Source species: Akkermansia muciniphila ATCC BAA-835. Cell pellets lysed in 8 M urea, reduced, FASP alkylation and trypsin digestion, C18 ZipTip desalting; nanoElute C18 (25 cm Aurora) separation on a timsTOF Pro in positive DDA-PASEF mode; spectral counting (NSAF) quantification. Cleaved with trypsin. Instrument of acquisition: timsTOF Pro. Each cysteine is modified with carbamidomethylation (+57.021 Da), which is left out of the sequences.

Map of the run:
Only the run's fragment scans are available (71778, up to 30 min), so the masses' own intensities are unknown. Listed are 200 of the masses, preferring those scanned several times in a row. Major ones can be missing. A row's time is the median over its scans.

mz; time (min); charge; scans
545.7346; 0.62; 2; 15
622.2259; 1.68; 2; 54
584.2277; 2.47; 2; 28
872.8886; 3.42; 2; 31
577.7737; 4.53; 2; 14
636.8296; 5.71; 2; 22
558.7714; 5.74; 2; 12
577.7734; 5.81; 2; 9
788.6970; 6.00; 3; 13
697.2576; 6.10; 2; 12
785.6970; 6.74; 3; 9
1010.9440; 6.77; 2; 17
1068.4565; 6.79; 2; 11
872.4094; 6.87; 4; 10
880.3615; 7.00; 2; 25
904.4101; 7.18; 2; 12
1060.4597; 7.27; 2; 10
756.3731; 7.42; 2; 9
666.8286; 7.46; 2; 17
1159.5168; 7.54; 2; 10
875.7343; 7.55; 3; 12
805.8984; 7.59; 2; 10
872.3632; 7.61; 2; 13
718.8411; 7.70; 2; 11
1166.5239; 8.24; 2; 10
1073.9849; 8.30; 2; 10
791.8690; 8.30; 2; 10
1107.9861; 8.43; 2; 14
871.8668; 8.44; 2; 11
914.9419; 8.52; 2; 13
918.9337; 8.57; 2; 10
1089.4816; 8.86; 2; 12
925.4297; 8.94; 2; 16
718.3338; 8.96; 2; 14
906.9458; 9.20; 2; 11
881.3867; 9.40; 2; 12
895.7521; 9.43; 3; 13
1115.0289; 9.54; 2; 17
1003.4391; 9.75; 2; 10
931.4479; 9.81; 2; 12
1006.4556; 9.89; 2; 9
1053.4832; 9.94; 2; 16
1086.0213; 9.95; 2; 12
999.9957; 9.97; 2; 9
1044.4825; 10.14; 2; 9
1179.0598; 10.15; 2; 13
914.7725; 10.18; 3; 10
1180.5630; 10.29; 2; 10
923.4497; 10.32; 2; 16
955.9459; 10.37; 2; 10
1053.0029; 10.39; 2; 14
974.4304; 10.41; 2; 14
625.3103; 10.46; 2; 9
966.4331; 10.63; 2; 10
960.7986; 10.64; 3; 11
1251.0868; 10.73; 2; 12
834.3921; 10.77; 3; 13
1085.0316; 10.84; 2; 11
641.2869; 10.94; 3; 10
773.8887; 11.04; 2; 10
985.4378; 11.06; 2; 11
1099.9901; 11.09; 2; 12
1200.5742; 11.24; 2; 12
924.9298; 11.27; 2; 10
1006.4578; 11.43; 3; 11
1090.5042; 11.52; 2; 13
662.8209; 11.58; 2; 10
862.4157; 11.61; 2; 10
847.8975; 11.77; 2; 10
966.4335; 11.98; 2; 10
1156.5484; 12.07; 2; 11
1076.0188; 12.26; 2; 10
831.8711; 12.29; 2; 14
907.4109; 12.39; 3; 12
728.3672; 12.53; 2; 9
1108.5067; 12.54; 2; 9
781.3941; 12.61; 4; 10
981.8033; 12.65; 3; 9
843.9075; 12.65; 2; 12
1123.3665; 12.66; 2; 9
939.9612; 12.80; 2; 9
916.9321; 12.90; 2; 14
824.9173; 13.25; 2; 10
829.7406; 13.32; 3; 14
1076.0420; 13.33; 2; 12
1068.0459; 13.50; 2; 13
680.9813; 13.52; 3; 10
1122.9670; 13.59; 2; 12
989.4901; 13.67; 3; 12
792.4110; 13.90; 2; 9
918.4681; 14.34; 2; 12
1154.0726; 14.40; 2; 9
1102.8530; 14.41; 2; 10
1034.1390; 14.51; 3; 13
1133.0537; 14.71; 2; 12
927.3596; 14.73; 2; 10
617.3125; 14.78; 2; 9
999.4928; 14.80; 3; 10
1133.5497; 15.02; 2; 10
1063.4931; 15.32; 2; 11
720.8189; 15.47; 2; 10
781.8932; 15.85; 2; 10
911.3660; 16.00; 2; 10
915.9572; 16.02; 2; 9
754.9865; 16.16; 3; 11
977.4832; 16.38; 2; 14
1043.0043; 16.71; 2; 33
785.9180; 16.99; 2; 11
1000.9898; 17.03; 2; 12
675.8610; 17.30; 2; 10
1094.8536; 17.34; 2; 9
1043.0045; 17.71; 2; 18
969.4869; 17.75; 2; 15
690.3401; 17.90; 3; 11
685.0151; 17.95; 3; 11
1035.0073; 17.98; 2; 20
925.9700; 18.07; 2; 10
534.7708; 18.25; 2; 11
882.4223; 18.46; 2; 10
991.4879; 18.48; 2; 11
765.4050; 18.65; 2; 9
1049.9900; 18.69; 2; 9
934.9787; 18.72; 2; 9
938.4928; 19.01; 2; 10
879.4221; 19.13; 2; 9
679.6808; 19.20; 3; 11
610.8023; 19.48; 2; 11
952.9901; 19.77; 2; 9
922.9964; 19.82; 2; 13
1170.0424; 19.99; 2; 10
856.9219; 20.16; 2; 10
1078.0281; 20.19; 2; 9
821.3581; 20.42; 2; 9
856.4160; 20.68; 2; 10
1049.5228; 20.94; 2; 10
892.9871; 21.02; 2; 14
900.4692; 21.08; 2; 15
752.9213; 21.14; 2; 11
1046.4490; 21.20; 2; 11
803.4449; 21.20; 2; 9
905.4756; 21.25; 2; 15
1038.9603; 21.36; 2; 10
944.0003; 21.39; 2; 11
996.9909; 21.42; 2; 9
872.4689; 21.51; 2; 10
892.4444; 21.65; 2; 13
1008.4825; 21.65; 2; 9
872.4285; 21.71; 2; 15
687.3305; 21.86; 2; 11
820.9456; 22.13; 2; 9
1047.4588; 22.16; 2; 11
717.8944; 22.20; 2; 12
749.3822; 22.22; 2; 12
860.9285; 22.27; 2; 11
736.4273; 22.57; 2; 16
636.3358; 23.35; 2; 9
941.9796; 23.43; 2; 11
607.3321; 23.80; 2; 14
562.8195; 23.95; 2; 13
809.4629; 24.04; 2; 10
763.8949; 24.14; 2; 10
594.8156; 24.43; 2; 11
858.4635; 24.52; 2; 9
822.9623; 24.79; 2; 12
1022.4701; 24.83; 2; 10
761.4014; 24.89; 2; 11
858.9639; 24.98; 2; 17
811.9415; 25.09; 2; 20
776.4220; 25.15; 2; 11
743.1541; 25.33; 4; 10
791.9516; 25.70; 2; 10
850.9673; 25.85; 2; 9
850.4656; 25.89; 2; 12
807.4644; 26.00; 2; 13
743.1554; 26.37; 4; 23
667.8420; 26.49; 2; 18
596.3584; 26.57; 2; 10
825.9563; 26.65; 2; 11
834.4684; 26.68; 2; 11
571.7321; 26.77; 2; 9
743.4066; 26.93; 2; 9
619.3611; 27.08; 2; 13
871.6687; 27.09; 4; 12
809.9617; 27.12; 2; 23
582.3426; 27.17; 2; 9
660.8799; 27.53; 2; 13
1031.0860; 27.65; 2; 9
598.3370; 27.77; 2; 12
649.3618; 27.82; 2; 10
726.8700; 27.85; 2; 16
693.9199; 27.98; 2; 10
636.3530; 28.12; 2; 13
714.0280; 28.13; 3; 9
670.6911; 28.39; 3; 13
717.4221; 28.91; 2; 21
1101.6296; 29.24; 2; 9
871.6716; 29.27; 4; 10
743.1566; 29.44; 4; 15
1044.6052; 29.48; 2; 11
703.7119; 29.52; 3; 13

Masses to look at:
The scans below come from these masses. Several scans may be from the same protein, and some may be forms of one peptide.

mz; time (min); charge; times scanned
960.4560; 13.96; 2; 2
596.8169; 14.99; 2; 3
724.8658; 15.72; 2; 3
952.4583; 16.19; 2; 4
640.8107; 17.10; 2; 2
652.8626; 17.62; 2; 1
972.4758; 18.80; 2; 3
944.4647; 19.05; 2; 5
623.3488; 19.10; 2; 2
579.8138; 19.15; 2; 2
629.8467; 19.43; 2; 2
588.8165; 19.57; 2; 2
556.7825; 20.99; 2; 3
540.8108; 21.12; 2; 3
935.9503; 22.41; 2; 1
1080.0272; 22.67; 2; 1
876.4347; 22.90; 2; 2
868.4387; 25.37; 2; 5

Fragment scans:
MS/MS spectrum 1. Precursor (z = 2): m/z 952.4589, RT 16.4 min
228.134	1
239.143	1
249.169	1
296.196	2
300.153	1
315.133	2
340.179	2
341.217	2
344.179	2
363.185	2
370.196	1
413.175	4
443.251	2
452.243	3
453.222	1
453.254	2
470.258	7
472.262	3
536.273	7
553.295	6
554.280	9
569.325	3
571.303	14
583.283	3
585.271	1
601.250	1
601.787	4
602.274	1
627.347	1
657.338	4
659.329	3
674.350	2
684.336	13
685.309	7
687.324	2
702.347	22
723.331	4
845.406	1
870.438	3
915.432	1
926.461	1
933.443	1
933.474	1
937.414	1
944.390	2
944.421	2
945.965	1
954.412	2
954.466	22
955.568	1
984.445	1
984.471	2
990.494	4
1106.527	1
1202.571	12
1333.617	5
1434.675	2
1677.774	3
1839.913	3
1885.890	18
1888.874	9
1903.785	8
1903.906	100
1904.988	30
Identified fragments: 363.185 y3 | 723.331 y6 | 933.474 y8 | 990.494 y9 | 1202.571 y11 | 601.787 y11++ | 1333.617 y12 | 1434.675 y13 | 228.134 b2 | 341.217 b3 | 470.258 b4 | 571.303 b5 | 702.347 b6 | 452.243 b4-H2O | 553.295 b5-H2O | 554.280 b5-NH3 | 684.336 b6-H2O | 685.309 b6-NH3 | 954.412 b9-NH3 | 674.350 a6 | 1903.906 parent | 344.179 int IET | 443.251 int VIET
First choice: QVIETMPDGPINM(ox)VDTK
Estimated confidence: secure

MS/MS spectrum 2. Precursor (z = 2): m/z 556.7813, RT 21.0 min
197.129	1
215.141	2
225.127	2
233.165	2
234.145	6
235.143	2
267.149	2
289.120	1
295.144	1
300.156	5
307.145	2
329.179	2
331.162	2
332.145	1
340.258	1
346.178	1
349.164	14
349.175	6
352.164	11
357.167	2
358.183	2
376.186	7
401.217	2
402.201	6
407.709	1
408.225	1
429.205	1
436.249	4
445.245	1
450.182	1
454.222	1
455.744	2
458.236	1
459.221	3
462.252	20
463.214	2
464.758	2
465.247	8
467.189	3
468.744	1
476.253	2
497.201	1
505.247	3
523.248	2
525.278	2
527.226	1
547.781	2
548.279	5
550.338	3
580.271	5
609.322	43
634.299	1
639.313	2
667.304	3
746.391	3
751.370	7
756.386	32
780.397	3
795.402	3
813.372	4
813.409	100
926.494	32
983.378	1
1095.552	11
Identified fragments: 234.145 y2 | 349.175 y3 | 462.252 y4 | 609.322 y5 | 756.386 y6 | 813.409 y7 | 926.494 y8 | 300.156 b3 | 331.162 y3-H2O | 332.145 y3-NH3 | 795.402 y7-H2O | 746.391 b7-H2O | 547.781 parent-H2O++ | 548.279 parent-NH3++ | 267.149 int FF-CO | 295.144 int FF | 352.164 int GFF | 376.186 int FLD | 408.225 int FFL | 463.214 int FLDS | 465.247 int LGFF
First choice: GELGFFLDSK
Estimated confidence: secure

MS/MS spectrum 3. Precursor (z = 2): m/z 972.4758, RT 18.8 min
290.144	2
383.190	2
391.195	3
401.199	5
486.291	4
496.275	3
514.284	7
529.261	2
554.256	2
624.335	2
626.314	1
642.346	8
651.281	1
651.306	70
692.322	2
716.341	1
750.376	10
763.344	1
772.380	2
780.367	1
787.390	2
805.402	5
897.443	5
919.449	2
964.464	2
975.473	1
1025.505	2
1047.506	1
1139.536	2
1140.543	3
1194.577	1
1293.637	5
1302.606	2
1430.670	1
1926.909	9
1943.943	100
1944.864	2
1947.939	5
Identified fragments: 290.144 y2 | 391.195 y3 | 554.256 y4 | 651.306 y5 | 750.376 y6 | 897.443 y7 | 1025.505 y8 | 1139.536 y9 | 1302.606 y10 | 1430.670 y11 | 772.380 y12++ | 401.199 b4 | 514.284 b5 | 642.346 b6 | 805.402 b7 | 919.449 b8 | 1047.506 b9 | 1194.577 b10 | 1293.637 b11 | 383.190 b4-H2O | 496.275 b5-H2O | 624.335 b6-H2O | 787.390 b7-H2O | 486.291 a5 | 1943.943 parent
First choice: IGETIQYNQFVPYTDR
Estimated confidence: secure

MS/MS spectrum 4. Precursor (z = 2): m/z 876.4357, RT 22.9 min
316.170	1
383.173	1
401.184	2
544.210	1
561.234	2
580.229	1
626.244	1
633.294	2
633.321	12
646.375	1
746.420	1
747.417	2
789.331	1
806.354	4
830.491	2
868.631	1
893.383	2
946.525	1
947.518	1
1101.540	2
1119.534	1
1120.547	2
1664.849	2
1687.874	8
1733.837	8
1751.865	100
Identified fragments: 633.321 y5 | 746.420 y6 | 946.525 y8 | 1664.849 y14 | 806.354 b7 | 893.383 b8 | 1119.534 b10 | 401.184 b4-H2O | 789.331 b7-NH3 | 1101.540 b10-H2O | 1751.865 parent
First choice: SPSFCNLSILPELM(ox)K
Estimated confidence: probable

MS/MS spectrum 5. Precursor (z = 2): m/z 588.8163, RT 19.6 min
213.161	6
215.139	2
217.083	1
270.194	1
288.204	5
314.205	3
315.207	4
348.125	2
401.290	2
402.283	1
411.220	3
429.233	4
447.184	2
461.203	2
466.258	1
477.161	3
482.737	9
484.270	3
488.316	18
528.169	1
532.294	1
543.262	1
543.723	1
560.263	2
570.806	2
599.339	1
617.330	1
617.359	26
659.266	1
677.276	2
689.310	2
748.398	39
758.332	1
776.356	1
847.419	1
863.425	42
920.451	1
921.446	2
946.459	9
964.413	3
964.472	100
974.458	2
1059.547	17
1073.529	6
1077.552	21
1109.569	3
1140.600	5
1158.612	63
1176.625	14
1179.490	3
Identified fragments: 288.204 y2 | 401.290 y3 | 488.316 y4 | 617.359 y5 | 748.398 y6 | 863.425 y7 | 964.472 y8 | 482.737 y8++ | 1077.552 y9 | 213.161 b2 | 314.205 b3 | 429.233 b4 | 560.263 b5 | 689.310 b6 | 776.356 b7 | 270.194 y2-H2O | 599.339 y5-H2O | 946.459 y8-H2O | 1059.547 y9-H2O | 411.220 b4-H2O | 758.332 b7-H2O | 1176.625 parent | 215.139 int LT | 461.203 int LTDM | 477.161 int TDME
First choice: VLTDMESLIR
Estimated confidence: secure

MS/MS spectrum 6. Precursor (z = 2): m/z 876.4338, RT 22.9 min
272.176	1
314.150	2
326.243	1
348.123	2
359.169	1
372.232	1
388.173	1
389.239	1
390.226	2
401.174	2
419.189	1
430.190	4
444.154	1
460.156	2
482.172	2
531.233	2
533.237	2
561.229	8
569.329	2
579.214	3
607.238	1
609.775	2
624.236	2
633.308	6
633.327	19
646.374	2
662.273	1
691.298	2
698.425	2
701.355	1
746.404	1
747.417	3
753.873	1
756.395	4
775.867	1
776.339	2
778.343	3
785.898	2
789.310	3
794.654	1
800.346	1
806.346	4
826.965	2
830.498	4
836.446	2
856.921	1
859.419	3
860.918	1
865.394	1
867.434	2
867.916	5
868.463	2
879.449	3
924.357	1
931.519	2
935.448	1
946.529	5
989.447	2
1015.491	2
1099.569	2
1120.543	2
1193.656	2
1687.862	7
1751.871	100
Same precursor as scan 4 and at about the same time. The peaks in common include that scan's b7, y5, y6 and y8.
Identified fragments: 633.327 y5 | 746.404 y6 | 946.529 y8 | 419.189 b4 | 579.214 b5 | 806.346 b7 | 569.329 y5-CH4SO | 775.867 y13-NH3++ | 401.174 b4-H2O | 789.310 b7-NH3 | 989.447 b9-NH3 | 867.434 parent-H2O++ | 867.916 parent-NH3++ | 1751.871 parent
First choice: SPSFCNLSILPELM(ox)K
Estimated confidence: probable
Likely also present: MTDNVTNFLASGIEIK, 2+, precursor 876.94. Ions: 348.123 b3 | 389.239 y3 | 561.229 b5 | 646.374 y6 | 662.273 b6 | 830.498 y8

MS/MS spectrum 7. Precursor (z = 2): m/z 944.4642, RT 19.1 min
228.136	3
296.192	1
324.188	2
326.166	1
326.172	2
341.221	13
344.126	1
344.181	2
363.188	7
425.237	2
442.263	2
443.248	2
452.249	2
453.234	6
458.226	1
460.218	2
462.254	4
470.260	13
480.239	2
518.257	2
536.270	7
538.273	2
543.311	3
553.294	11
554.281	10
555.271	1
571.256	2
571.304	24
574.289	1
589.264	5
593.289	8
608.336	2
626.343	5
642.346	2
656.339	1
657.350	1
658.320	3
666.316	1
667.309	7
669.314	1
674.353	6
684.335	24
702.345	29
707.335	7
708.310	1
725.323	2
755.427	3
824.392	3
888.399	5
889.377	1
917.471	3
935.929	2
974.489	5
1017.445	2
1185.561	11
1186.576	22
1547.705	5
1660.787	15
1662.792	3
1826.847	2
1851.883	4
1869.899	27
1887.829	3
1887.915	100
Against scan 1, this peptide measures about 15.99 Da lighter. The peaks in common include scan 1's b2, b3, b4, b5, b6 and y3. Moved by the same mass: scan 1's y6 to 707.335, y8 to 917.471, y9 to 974.489, y11 to 1186.576.
Identified fragments: 363.188 y3 | 462.254 y4 | 593.289 y5 | 707.335 y6 | 917.471 y8 | 974.489 y9 | 1186.576 y11 | 1547.705 y14 | 1660.787 y15 | 228.136 b2 | 341.221 b3 | 470.260 b4 | 571.304 b5 | 702.345 b6 | 324.188 b3-NH3 | 452.249 b4-H2O | 453.234 b4-NH3 | 553.294 b5-H2O | 554.281 b5-NH3 | 684.335 b6-H2O | 442.263 a4 | 543.311 a5 | 674.353 a6 | 1887.915 parent | 326.172 int IET-H2O | 344.126 int MPD | 344.181 int IET | 443.248 int VIET
First choice: QVIETMPDGPINMVDTK
Estimated confidence: secure

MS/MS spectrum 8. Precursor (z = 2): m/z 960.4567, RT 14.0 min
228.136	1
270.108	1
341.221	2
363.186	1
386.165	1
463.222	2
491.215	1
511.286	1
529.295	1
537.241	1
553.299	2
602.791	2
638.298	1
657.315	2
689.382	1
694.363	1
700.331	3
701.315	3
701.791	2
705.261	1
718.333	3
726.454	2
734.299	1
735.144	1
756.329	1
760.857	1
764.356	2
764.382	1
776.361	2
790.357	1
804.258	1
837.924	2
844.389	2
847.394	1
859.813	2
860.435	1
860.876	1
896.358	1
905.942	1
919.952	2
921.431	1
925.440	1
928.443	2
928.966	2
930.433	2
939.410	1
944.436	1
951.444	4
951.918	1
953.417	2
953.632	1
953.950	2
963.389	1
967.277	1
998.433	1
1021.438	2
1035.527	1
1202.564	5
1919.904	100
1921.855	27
Against scan 1, this peptide measures about 16.00 Da heavier. Recurring here: that scan's b2, b3, y3 and y11. Shifted by that mass: that scan's b6 to 718.333.
Identified fragments: 363.186 y3 | 1202.564 y11 | 790.357 y14++ | 228.136 b2 | 341.221 b3 | 718.333 b6 | 930.433 b8 | 553.299 b5-H2O | 700.331 b6-H2O | 701.315 b6-NH3 | 951.444 parent-H2O++
First choice: QVIETM(ox)PDGPINM(ox)VDTK
Estimated confidence: probable

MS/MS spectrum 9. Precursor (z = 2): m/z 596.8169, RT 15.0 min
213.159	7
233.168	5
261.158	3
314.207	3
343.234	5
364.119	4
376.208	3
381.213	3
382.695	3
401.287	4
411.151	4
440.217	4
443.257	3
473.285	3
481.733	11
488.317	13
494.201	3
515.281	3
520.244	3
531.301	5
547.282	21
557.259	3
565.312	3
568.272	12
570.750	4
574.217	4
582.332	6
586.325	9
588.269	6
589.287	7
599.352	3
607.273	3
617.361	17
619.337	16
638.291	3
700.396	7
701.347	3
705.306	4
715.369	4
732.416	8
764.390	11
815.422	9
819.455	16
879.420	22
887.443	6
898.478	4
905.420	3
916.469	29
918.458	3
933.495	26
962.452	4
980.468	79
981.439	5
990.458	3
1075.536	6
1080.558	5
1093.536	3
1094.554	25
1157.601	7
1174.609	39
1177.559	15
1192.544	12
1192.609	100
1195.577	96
Compared with scan 5, this peptide measures about 16.00 Da heavier. The peaks in common include scan 5's b2, b3, y3, y4 and y5. Moved by the same mass: scan 5's b6 to 705.306, y6 to 764.390, y7 to 879.420, y8 to 980.468, y9 to 1093.536.
Identified fragments: 401.287 y3 | 488.317 y4 | 617.361 y5 | 764.390 y6 | 382.695 y6++ | 879.420 y7 | 440.217 y7++ | 980.468 y8 | 1093.536 y9 | 547.282 y9++ | 213.159 b2 | 314.207 b3 | 705.306 b6 | 905.420 b8 | 599.352 y5-H2O | 700.396 y6-CH4SO | 815.422 y7-CH4SO | 916.469 y8-CH4SO | 962.452 y8-H2O | 481.733 y8-H2O++ | 1075.536 y9-H2O | 515.281 y9-CH4SO++
First choice: VLTDM(ox)ESLIR
Estimated confidence: secure

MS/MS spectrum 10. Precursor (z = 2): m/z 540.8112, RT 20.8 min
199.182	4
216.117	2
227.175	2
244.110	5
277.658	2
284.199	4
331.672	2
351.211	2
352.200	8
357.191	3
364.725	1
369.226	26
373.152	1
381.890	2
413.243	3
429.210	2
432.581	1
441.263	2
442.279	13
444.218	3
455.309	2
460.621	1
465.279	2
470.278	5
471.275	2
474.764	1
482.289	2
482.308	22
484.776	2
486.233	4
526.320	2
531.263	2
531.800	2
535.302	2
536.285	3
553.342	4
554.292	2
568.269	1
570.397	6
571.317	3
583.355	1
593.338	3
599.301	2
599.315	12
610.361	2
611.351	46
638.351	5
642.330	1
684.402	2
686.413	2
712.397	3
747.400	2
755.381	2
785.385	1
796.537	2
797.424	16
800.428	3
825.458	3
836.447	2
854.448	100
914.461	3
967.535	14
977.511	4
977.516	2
Identified fragments: 369.226 y3 | 482.308 y4 | 611.351 y5 | 797.424 y6 | 854.448 y7 | 967.535 y8 | 227.175 b2 | 284.199 b3 | 470.278 b4 | 599.315 b5 | 712.397 b6 | 351.211 y3-H2O | 352.200 y3-NH3 | 465.279 y4-NH3 | 593.338 y5-H2O | 836.447 y7-H2O | 199.182 a2 | 442.279 a4 | 684.402 a6 | 531.800 parent-H2O++ | 357.191 int LGW | 373.152 int GWE | 429.210 int WEL | 486.233 int LGWE
First choice: LLGWELPPR
Estimated confidence: secure

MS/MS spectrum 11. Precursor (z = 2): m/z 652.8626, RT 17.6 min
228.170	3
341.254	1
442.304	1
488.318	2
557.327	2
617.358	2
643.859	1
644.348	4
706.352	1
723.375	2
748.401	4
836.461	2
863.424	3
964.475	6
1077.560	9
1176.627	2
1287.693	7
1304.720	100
Relative to scan 5, this peptide measures about 128.09 Da heavier. Shared peaks include that scan's y4, y5, y6, y7, y8 and y9. Shifted by that mass: scan 5's b2 to 341.254 (b3 here), b3 to 442.304 (b4 here), b4 to 557.327 (b5 here).
Identified fragments: 488.318 y4 | 617.358 y5 | 748.401 y6 | 863.424 y7 | 964.475 y8 | 1077.560 y9 | 1176.627 y10 | 228.170 b2 | 341.254 b3 | 442.304 b4 | 557.327 b5 | 643.859 parent-H2O++ | 644.348 parent-NH3++ | 1304.720 parent
First choice: KVLTDMESLIR
Estimated confidence: secure

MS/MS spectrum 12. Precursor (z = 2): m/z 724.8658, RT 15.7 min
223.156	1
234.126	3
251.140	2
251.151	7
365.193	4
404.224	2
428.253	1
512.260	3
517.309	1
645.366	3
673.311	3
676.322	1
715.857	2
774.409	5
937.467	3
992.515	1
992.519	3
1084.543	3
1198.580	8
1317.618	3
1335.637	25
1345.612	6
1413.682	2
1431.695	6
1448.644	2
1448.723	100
Identified fragments: 404.224 y4 | 517.309 y5 | 645.366 y6 | 774.409 y7 | 937.467 y8 | 1084.543 y9 | 1198.580 y10 | 1335.637 y11 | 251.151 b2 | 365.193 b3 | 512.260 b4 | 1317.618 y11-H2O | 223.156 a2 | 715.857 parent-H2O++ | 1448.723 parent
First choice: IHNFYEQLTGAR
Estimated confidence: secure

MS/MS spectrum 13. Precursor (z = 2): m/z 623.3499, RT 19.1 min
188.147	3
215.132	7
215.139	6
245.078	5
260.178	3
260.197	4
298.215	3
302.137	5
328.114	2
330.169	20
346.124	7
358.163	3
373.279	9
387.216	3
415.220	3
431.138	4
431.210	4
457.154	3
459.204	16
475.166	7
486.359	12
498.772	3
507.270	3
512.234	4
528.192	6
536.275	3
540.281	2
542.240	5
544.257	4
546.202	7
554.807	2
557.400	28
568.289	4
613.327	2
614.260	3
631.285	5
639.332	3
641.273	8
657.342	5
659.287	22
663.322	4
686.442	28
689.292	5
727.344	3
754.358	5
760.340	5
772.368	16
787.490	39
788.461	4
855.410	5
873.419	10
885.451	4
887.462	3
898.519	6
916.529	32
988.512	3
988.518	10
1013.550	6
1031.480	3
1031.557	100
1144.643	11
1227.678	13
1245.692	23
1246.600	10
Identified fragments: 260.197 y2 | 373.279 y3 | 486.359 y4 | 557.400 y5 | 686.442 y6 | 787.490 y7 | 916.529 y8 | 1031.557 y9 | 1144.643 y10 | 215.139 b2 | 330.169 b3 | 459.204 b4 | 689.292 b6 | 760.340 b7 | 873.419 b8 | 898.519 y8-H2O | 1013.550 y9-H2O | 507.270 y9-H2O++ | 542.240 b5-H2O | 855.410 b8-H2O | 431.210 a4 | 1245.692 parent | 245.078 int DE | 328.114 int DET-H2O | 346.124 int DET | 358.163 int LDE | 415.220 int TEAL | 475.166 int DETE
First choice: TLDETEALLLK
Estimated confidence: secure

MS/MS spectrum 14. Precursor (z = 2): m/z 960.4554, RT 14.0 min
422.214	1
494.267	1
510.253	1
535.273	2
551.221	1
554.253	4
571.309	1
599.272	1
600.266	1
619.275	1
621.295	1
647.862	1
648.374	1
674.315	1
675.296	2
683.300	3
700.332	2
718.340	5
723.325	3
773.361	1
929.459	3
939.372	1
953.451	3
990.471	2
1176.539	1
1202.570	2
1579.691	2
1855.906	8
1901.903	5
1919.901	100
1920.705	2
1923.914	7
Against scan 1, this peptide measures about 15.99 Da heavier. The peaks in common include scan 1's b5, y6 and y11. Shifted by that mass: that scan's b6 to 718.340.
Identified fragments: 723.325 y6 | 990.471 y9 | 1202.570 y11 | 675.296 y12++ | 1579.691 y14 | 571.309 b5 | 718.340 b6 | 700.332 b6-H2O | 1919.901 parent
First choice: QVIETM(ox)PDGPINM(ox)VDTK
Estimated confidence: probable

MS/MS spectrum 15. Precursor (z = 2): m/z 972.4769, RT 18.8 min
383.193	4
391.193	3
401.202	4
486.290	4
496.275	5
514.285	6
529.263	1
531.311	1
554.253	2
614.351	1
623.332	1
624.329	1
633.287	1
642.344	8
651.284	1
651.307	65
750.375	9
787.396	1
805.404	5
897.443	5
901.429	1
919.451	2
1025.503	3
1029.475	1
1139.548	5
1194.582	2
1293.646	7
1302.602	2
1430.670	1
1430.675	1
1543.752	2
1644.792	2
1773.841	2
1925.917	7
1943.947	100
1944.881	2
The same precursor as scan 3 and at about the same time. Shared peaks include that scan's y4, y5, y6, y7, y8, y9, y10 and y11.
Identified fragments: 391.193 y3 | 554.253 y4 | 651.307 y5 | 750.375 y6 | 897.443 y7 | 1025.503 y8 | 1139.548 y9 | 1302.602 y10 | 1430.670 y11 | 1543.752 y12 | 1644.792 y13 | 1773.841 y14 | 401.202 b4 | 514.285 b5 | 642.344 b6 | 805.404 b7 | 919.451 b8 | 1194.582 b10 | 1293.646 b11 | 383.193 b4-H2O | 496.275 b5-H2O | 624.329 b6-H2O | 787.396 b7-H2O | 901.429 b8-H2O | 486.290 a5 | 614.351 a6 | 1943.947 parent
First choice: IGETIQYNQFVPYTDR
Estimated confidence: secure

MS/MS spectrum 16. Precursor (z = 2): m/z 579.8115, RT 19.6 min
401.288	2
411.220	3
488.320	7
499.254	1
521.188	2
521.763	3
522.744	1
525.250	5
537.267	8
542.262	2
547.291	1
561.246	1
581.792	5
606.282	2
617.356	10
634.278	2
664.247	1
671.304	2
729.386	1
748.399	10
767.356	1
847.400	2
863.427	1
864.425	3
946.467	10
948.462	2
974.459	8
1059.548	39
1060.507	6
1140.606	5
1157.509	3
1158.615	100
Relative to scan 5, this peptide measures about 18.01 Da lighter. Recurring here: scan 5's y3, y4, y5, y6 and y7. Moved by the same mass: scan 5's b4 to 411.220, b5 to 542.262, b6 to 671.304, y8 to 946.467, y9 to 1059.548.
Identified fragments: 401.288 y3 | 488.320 y4 | 617.356 y5 | 748.399 y6 | 863.427 y7 | 946.467 y8 | 1059.548 y9 | 411.220 b4 | 542.262 b5 | 671.304 b6 | 521.763 y9-NH3++ | 1158.615 parent
First choice: VLT(-h2o)DMESLIR
Estimated confidence: probable

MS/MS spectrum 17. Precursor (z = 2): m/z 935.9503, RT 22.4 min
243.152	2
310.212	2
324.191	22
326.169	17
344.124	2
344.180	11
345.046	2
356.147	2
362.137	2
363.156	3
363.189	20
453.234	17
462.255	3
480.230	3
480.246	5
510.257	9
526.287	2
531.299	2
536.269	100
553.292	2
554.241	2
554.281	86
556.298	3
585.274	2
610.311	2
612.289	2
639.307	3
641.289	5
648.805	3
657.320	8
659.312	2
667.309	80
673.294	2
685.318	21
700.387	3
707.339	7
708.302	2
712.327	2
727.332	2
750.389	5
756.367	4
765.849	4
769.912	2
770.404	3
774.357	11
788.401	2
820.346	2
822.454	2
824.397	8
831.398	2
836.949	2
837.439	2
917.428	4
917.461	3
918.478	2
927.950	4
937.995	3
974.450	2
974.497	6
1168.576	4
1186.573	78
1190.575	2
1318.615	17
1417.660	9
Against scan 7, the neutral mass is about 17.03 Da lighter. Shared peaks include that scan's y3, y4, y6, y9 and y11. Moved by the same mass: scan 7's b3 to 324.191, b4 to 453.234, b5 to 554.281, b6 to 685.318.
Identified fragments: 363.189 y3 | 462.255 y4 | 707.339 y6 | 974.497 y9 | 1186.573 y11 | 659.312 y12++ | 774.357 y14++ | 324.191 b3 | 453.234 b4 | 554.281 b5 | 685.318 b6 | 1168.576 y11-H2O | 585.274 y11-NH3++ | 765.849 y14-NH3++ | 536.269 b5-H2O | 667.309 b6-H2O | 526.287 a5 | 326.169 int IET-H2O | 344.124 int MPD | 344.180 int IET | 362.137 int ETM | 480.246 int PDGPI
First choice: (pyro)-QVIETMPDGPINMVDTK
Estimated confidence: secure

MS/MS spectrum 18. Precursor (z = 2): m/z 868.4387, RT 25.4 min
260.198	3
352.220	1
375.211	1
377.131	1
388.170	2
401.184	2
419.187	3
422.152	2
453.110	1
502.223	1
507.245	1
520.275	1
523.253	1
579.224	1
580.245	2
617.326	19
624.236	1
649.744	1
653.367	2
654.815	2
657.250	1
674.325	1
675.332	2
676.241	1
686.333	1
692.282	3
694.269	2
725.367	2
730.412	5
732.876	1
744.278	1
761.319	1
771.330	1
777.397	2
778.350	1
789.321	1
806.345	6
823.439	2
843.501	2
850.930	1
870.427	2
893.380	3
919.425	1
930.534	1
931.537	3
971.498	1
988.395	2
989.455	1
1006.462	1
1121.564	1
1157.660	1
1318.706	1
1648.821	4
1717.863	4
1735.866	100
Against scan 6, the neutral mass is about 15.99 Da lighter. Recurring here: scan 6's b4, b5 and b7. Shifted by that mass: scan 6's y5 to 617.326, y6 to 730.412, y8 to 930.534.
Identified fragments: 520.275 y4 | 617.326 y5 | 730.412 y6 | 843.501 y7 | 930.534 y8 | 1157.660 y10 | 732.876 y12++ | 1648.821 y14 | 419.187 b4 | 579.224 b5 | 806.345 b7 | 893.380 b8 | 1006.462 b9 | 401.184 b4-H2O | 676.241 b6-NH3 | 789.321 b7-NH3 | 989.455 b9-NH3 | 778.350 a7 | 1735.866 parent
First choice: SPSFCNLSILPELMK
Estimated confidence: secure

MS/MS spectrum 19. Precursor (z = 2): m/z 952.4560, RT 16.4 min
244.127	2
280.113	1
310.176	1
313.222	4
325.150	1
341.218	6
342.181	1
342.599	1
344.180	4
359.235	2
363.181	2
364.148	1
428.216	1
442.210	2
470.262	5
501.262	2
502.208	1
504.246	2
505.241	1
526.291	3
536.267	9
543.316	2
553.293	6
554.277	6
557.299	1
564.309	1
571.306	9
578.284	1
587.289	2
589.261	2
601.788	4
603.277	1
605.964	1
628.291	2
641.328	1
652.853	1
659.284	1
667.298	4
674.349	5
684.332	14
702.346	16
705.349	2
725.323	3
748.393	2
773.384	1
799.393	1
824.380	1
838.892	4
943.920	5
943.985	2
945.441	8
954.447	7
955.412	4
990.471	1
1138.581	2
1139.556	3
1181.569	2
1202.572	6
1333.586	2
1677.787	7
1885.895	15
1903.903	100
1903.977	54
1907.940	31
Same precursor as scan 1 and at about the same time. Recurring here: that scan's b3, b4, b5, b6, y3, y11 and y11++.
Identified fragments: 363.181 y3 | 1202.572 y11 | 601.788 y11++ | 667.298 y12++ | 838.892 y15++ | 341.218 b3 | 470.262 b4 | 571.306 b5 | 702.346 b6 | 799.393 b7 | 1181.569 b11 | 553.293 b5-H2O | 554.277 b5-NH3 | 684.332 b6-H2O | 313.222 a3 | 674.349 a6 | 1903.903 parent | 344.180 int IET
First choice: QVIETMPDGPINM(ox)VDTK
Estimated confidence: secure

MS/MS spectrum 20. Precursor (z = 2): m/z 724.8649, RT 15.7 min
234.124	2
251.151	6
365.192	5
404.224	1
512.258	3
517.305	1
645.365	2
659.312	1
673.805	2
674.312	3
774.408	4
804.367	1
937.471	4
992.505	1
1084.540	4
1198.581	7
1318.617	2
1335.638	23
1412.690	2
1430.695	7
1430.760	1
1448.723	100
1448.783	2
Same precursor as scan 12 and at about the same time. Recurring here: that scan's y4, y5, y6, y7, y8, y9, y10 and y11.
Identified fragments: 404.224 y4 | 517.305 y5 | 645.365 y6 | 774.408 y7 | 937.471 y8 | 1084.540 y9 | 1198.581 y10 | 1335.638 y11 | 251.151 b2 | 365.192 b3 | 512.258 b4 | 804.367 b6 | 1318.617 y11-NH3 | 659.312 y11-H2O++ | 1448.723 parent
First choice: IHNFYEQLTGAR
Estimated confidence: secure

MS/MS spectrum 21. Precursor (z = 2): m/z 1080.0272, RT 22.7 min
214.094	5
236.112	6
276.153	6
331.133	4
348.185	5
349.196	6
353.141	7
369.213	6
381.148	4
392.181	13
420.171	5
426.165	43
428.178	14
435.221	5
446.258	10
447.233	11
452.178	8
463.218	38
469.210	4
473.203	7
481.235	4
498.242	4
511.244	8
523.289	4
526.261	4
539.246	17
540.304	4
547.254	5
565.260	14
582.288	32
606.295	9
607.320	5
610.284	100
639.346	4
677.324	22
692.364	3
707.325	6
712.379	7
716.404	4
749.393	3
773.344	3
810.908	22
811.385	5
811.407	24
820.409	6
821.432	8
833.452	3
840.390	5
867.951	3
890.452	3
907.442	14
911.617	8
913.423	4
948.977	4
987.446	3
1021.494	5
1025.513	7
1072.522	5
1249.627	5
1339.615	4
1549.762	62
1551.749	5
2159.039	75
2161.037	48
Identified fragments: 276.153 y2 | 446.258 y4 | 606.295 y5 | 677.324 y6 | 840.390 y7 | 1339.615 y12 | 1549.762 y14 | 810.908 y15++ | 948.977 y17++ | 426.165 b3 | 539.246 b4 | 610.284 b5 | 820.409 b7 | 907.442 b8 | 1021.494 b9 | 582.288 a5 | 2159.039 parent | 369.213 int APLS | 392.181 int DYL | 463.218 int DYLA | 526.261 int PLSNN | 639.346 int PLSNNI | 811.407 y15++ isotope
First choice: FDYLAPLSNNIAYACAVEK
Estimated confidence: secure

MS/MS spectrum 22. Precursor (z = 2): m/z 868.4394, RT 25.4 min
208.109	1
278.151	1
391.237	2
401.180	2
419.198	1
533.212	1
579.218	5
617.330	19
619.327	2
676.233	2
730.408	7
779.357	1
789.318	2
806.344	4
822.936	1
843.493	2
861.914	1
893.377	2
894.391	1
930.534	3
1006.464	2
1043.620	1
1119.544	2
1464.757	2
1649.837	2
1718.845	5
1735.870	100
The same precursor as scan 18 and at about the same time. Shared peaks include scan 18's b5, b7, b8, b9, y5, y6, y7 and y8.
Identified fragments: 278.151 y2 | 391.237 y3 | 617.330 y5 | 730.408 y6 | 843.493 y7 | 930.534 y8 | 1043.620 y9 | 1464.757 y12 | 419.198 b4 | 579.218 b5 | 806.344 b7 | 893.377 b8 | 1006.464 b9 | 1119.544 b10 | 401.180 b4-H2O | 676.233 b6-NH3 | 789.318 b7-NH3 | 1735.870 parent
First choice: SPSFCNLSILPELMK
Estimated confidence: secure

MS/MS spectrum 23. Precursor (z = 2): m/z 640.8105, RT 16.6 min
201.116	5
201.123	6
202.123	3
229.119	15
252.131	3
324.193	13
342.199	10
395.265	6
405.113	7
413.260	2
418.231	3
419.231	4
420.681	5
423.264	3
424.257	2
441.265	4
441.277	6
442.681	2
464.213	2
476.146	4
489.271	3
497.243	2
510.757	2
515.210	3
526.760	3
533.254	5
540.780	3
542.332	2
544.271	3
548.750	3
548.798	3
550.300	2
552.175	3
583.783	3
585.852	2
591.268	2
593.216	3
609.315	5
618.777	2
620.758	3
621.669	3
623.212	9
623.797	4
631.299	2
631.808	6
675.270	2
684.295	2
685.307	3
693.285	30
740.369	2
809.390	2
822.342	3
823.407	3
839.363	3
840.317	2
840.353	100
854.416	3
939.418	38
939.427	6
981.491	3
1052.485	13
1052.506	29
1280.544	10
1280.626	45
Identified fragments: 418.231 y4 | 533.254 y5 | 693.285 y6 | 840.353 y7 | 420.681 y7++ | 939.427 y8 | 1052.506 y9 | 526.760 y9++ | 229.119 b2 | 342.199 b3 | 441.265 b4 | 675.270 y6-H2O | 822.342 y7-H2O | 324.193 b3-H2O | 423.264 b4-H2O | 201.123 a2 | 631.808 parent-H2O++ | 476.146 int CDEA | 552.175 int FCDE
First choice: EVLVFCDEAAK
Estimated confidence: secure

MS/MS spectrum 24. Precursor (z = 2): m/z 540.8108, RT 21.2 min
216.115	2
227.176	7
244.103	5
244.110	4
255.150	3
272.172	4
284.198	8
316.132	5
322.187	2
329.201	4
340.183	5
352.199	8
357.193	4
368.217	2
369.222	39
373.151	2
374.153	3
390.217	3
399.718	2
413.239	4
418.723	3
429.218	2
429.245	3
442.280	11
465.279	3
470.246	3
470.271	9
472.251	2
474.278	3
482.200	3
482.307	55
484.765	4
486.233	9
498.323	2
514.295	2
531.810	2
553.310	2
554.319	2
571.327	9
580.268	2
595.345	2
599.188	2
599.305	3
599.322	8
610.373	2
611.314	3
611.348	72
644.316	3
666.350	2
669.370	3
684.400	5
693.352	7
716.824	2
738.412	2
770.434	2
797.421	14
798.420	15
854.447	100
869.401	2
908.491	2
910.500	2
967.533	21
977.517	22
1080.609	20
The same precursor as scan 10 and at about the same time. The peaks in common include scan 10's b4, b5, y3, y4, y5, y6, y7 and y8.
Identified fragments: 272.172 y2 | 369.222 y3 | 482.307 y4 | 611.348 y5 | 797.421 y6 | 854.447 y7 | 967.533 y8 | 227.176 b2 | 284.198 b3 | 470.271 b4 | 599.322 b5 | 255.150 y2-NH3 | 352.199 y3-NH3 | 465.279 y4-NH3 | 390.217 y6-H2O++ | 418.723 y7-H2O++ | 442.280 a4 | 531.810 parent-H2O++ | 1080.609 parent | 340.183 int ELP | 357.193 int LGW | 373.151 int GWE | 486.233 int LGWE
First choice: LLGWELPPR
Estimated confidence: secure

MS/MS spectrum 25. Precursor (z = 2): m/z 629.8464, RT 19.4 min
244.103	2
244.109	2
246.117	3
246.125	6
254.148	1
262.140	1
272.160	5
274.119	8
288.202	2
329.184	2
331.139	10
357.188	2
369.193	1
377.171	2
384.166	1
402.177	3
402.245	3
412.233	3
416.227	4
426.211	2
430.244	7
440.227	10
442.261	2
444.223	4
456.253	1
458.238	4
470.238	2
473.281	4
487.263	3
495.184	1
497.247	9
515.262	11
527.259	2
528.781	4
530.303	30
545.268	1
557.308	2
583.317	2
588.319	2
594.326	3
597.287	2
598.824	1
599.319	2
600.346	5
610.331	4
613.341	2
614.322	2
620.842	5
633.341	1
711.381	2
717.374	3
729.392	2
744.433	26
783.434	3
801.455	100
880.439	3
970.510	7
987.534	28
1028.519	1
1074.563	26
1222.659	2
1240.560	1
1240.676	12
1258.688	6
Identified fragments: 288.202 y2 | 402.245 y3 | 473.281 y4 | 530.303 y5 | 744.433 y7 | 801.455 y8 | 987.534 y9 | 1074.563 y10 | 594.326 y11++ | 272.160 b3 | 458.238 b4 | 515.262 b5 | 729.392 b7 | 456.253 y4-NH3 | 613.341 y6-H2O | 614.322 y6-NH3 | 970.510 y9-NH3 | 528.781 y10-H2O++ | 254.148 b3-H2O | 440.227 b4-H2O | 497.247 b5-H2O | 610.331 b6-H2O | 711.381 b7-H2O | 430.244 a4 | 487.263 a5 | 620.842 parent-H2O++ | 1258.688 parent | 244.109 int WG | 246.125 int SW-CO | 274.119 int SW | 331.139 int SWG | 357.188 int WGI | 444.223 int LSWG
First choice: ALSWGITGANLR
Estimated confidence: secure

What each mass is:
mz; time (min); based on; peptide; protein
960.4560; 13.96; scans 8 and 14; QVIETM(ox)PDGPINM(ox)VDTK; nuoD
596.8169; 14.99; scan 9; VLTDM(ox)ESLIR; nuoD
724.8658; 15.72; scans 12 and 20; IHNFYEQLTGAR; nuoD
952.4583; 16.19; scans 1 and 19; QVIETMPDGPINM(ox)VDTK; nuoD
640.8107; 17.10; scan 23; EVLVFCDEAAK; nuoD
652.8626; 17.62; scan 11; KVLTDMESLIR; nuoD
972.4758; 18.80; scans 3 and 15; IGETIQYNQFVPYTDR; nuoD
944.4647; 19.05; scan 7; QVIETMPDGPINMVDTK; nuoD
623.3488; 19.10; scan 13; TLDETEALLLK; nuoD
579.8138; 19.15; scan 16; VLT(-h2o)DMESLIR; nuoD
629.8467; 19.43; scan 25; ALSWGITGANLR; nuoD
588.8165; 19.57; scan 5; VLTDMESLIR; nuoD
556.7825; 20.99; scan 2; GELGFFLDSK; nuoD
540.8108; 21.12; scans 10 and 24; LLGWELPPR; nuoD
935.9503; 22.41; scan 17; (pyro)-QVIETMPDGPINMVDTK; nuoD
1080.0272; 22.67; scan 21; FDYLAPLSNNIAYACAVEK; nuoD
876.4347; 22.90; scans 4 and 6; SPSFCNLSILPELM(ox)K; nuoD
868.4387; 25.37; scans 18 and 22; SPSFCNLSILPELMK; nuoD

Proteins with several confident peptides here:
- Scans 1, 2, 3, 4, 5, 6, 7, 8, 9, 10, 11, 12, 13, 14, 15, 16, 17, 18, 19, 20, 21, 22, 23, 24 and 25: 12 peptides of NADH-quinone oxidoreductase subunit D (nuoD, B2ULZ0). These scans cover residues 74-117, 161-172, 194-215, 234-245, 297-313, 321-331, 356-365 and 377-391 of its 414 residues.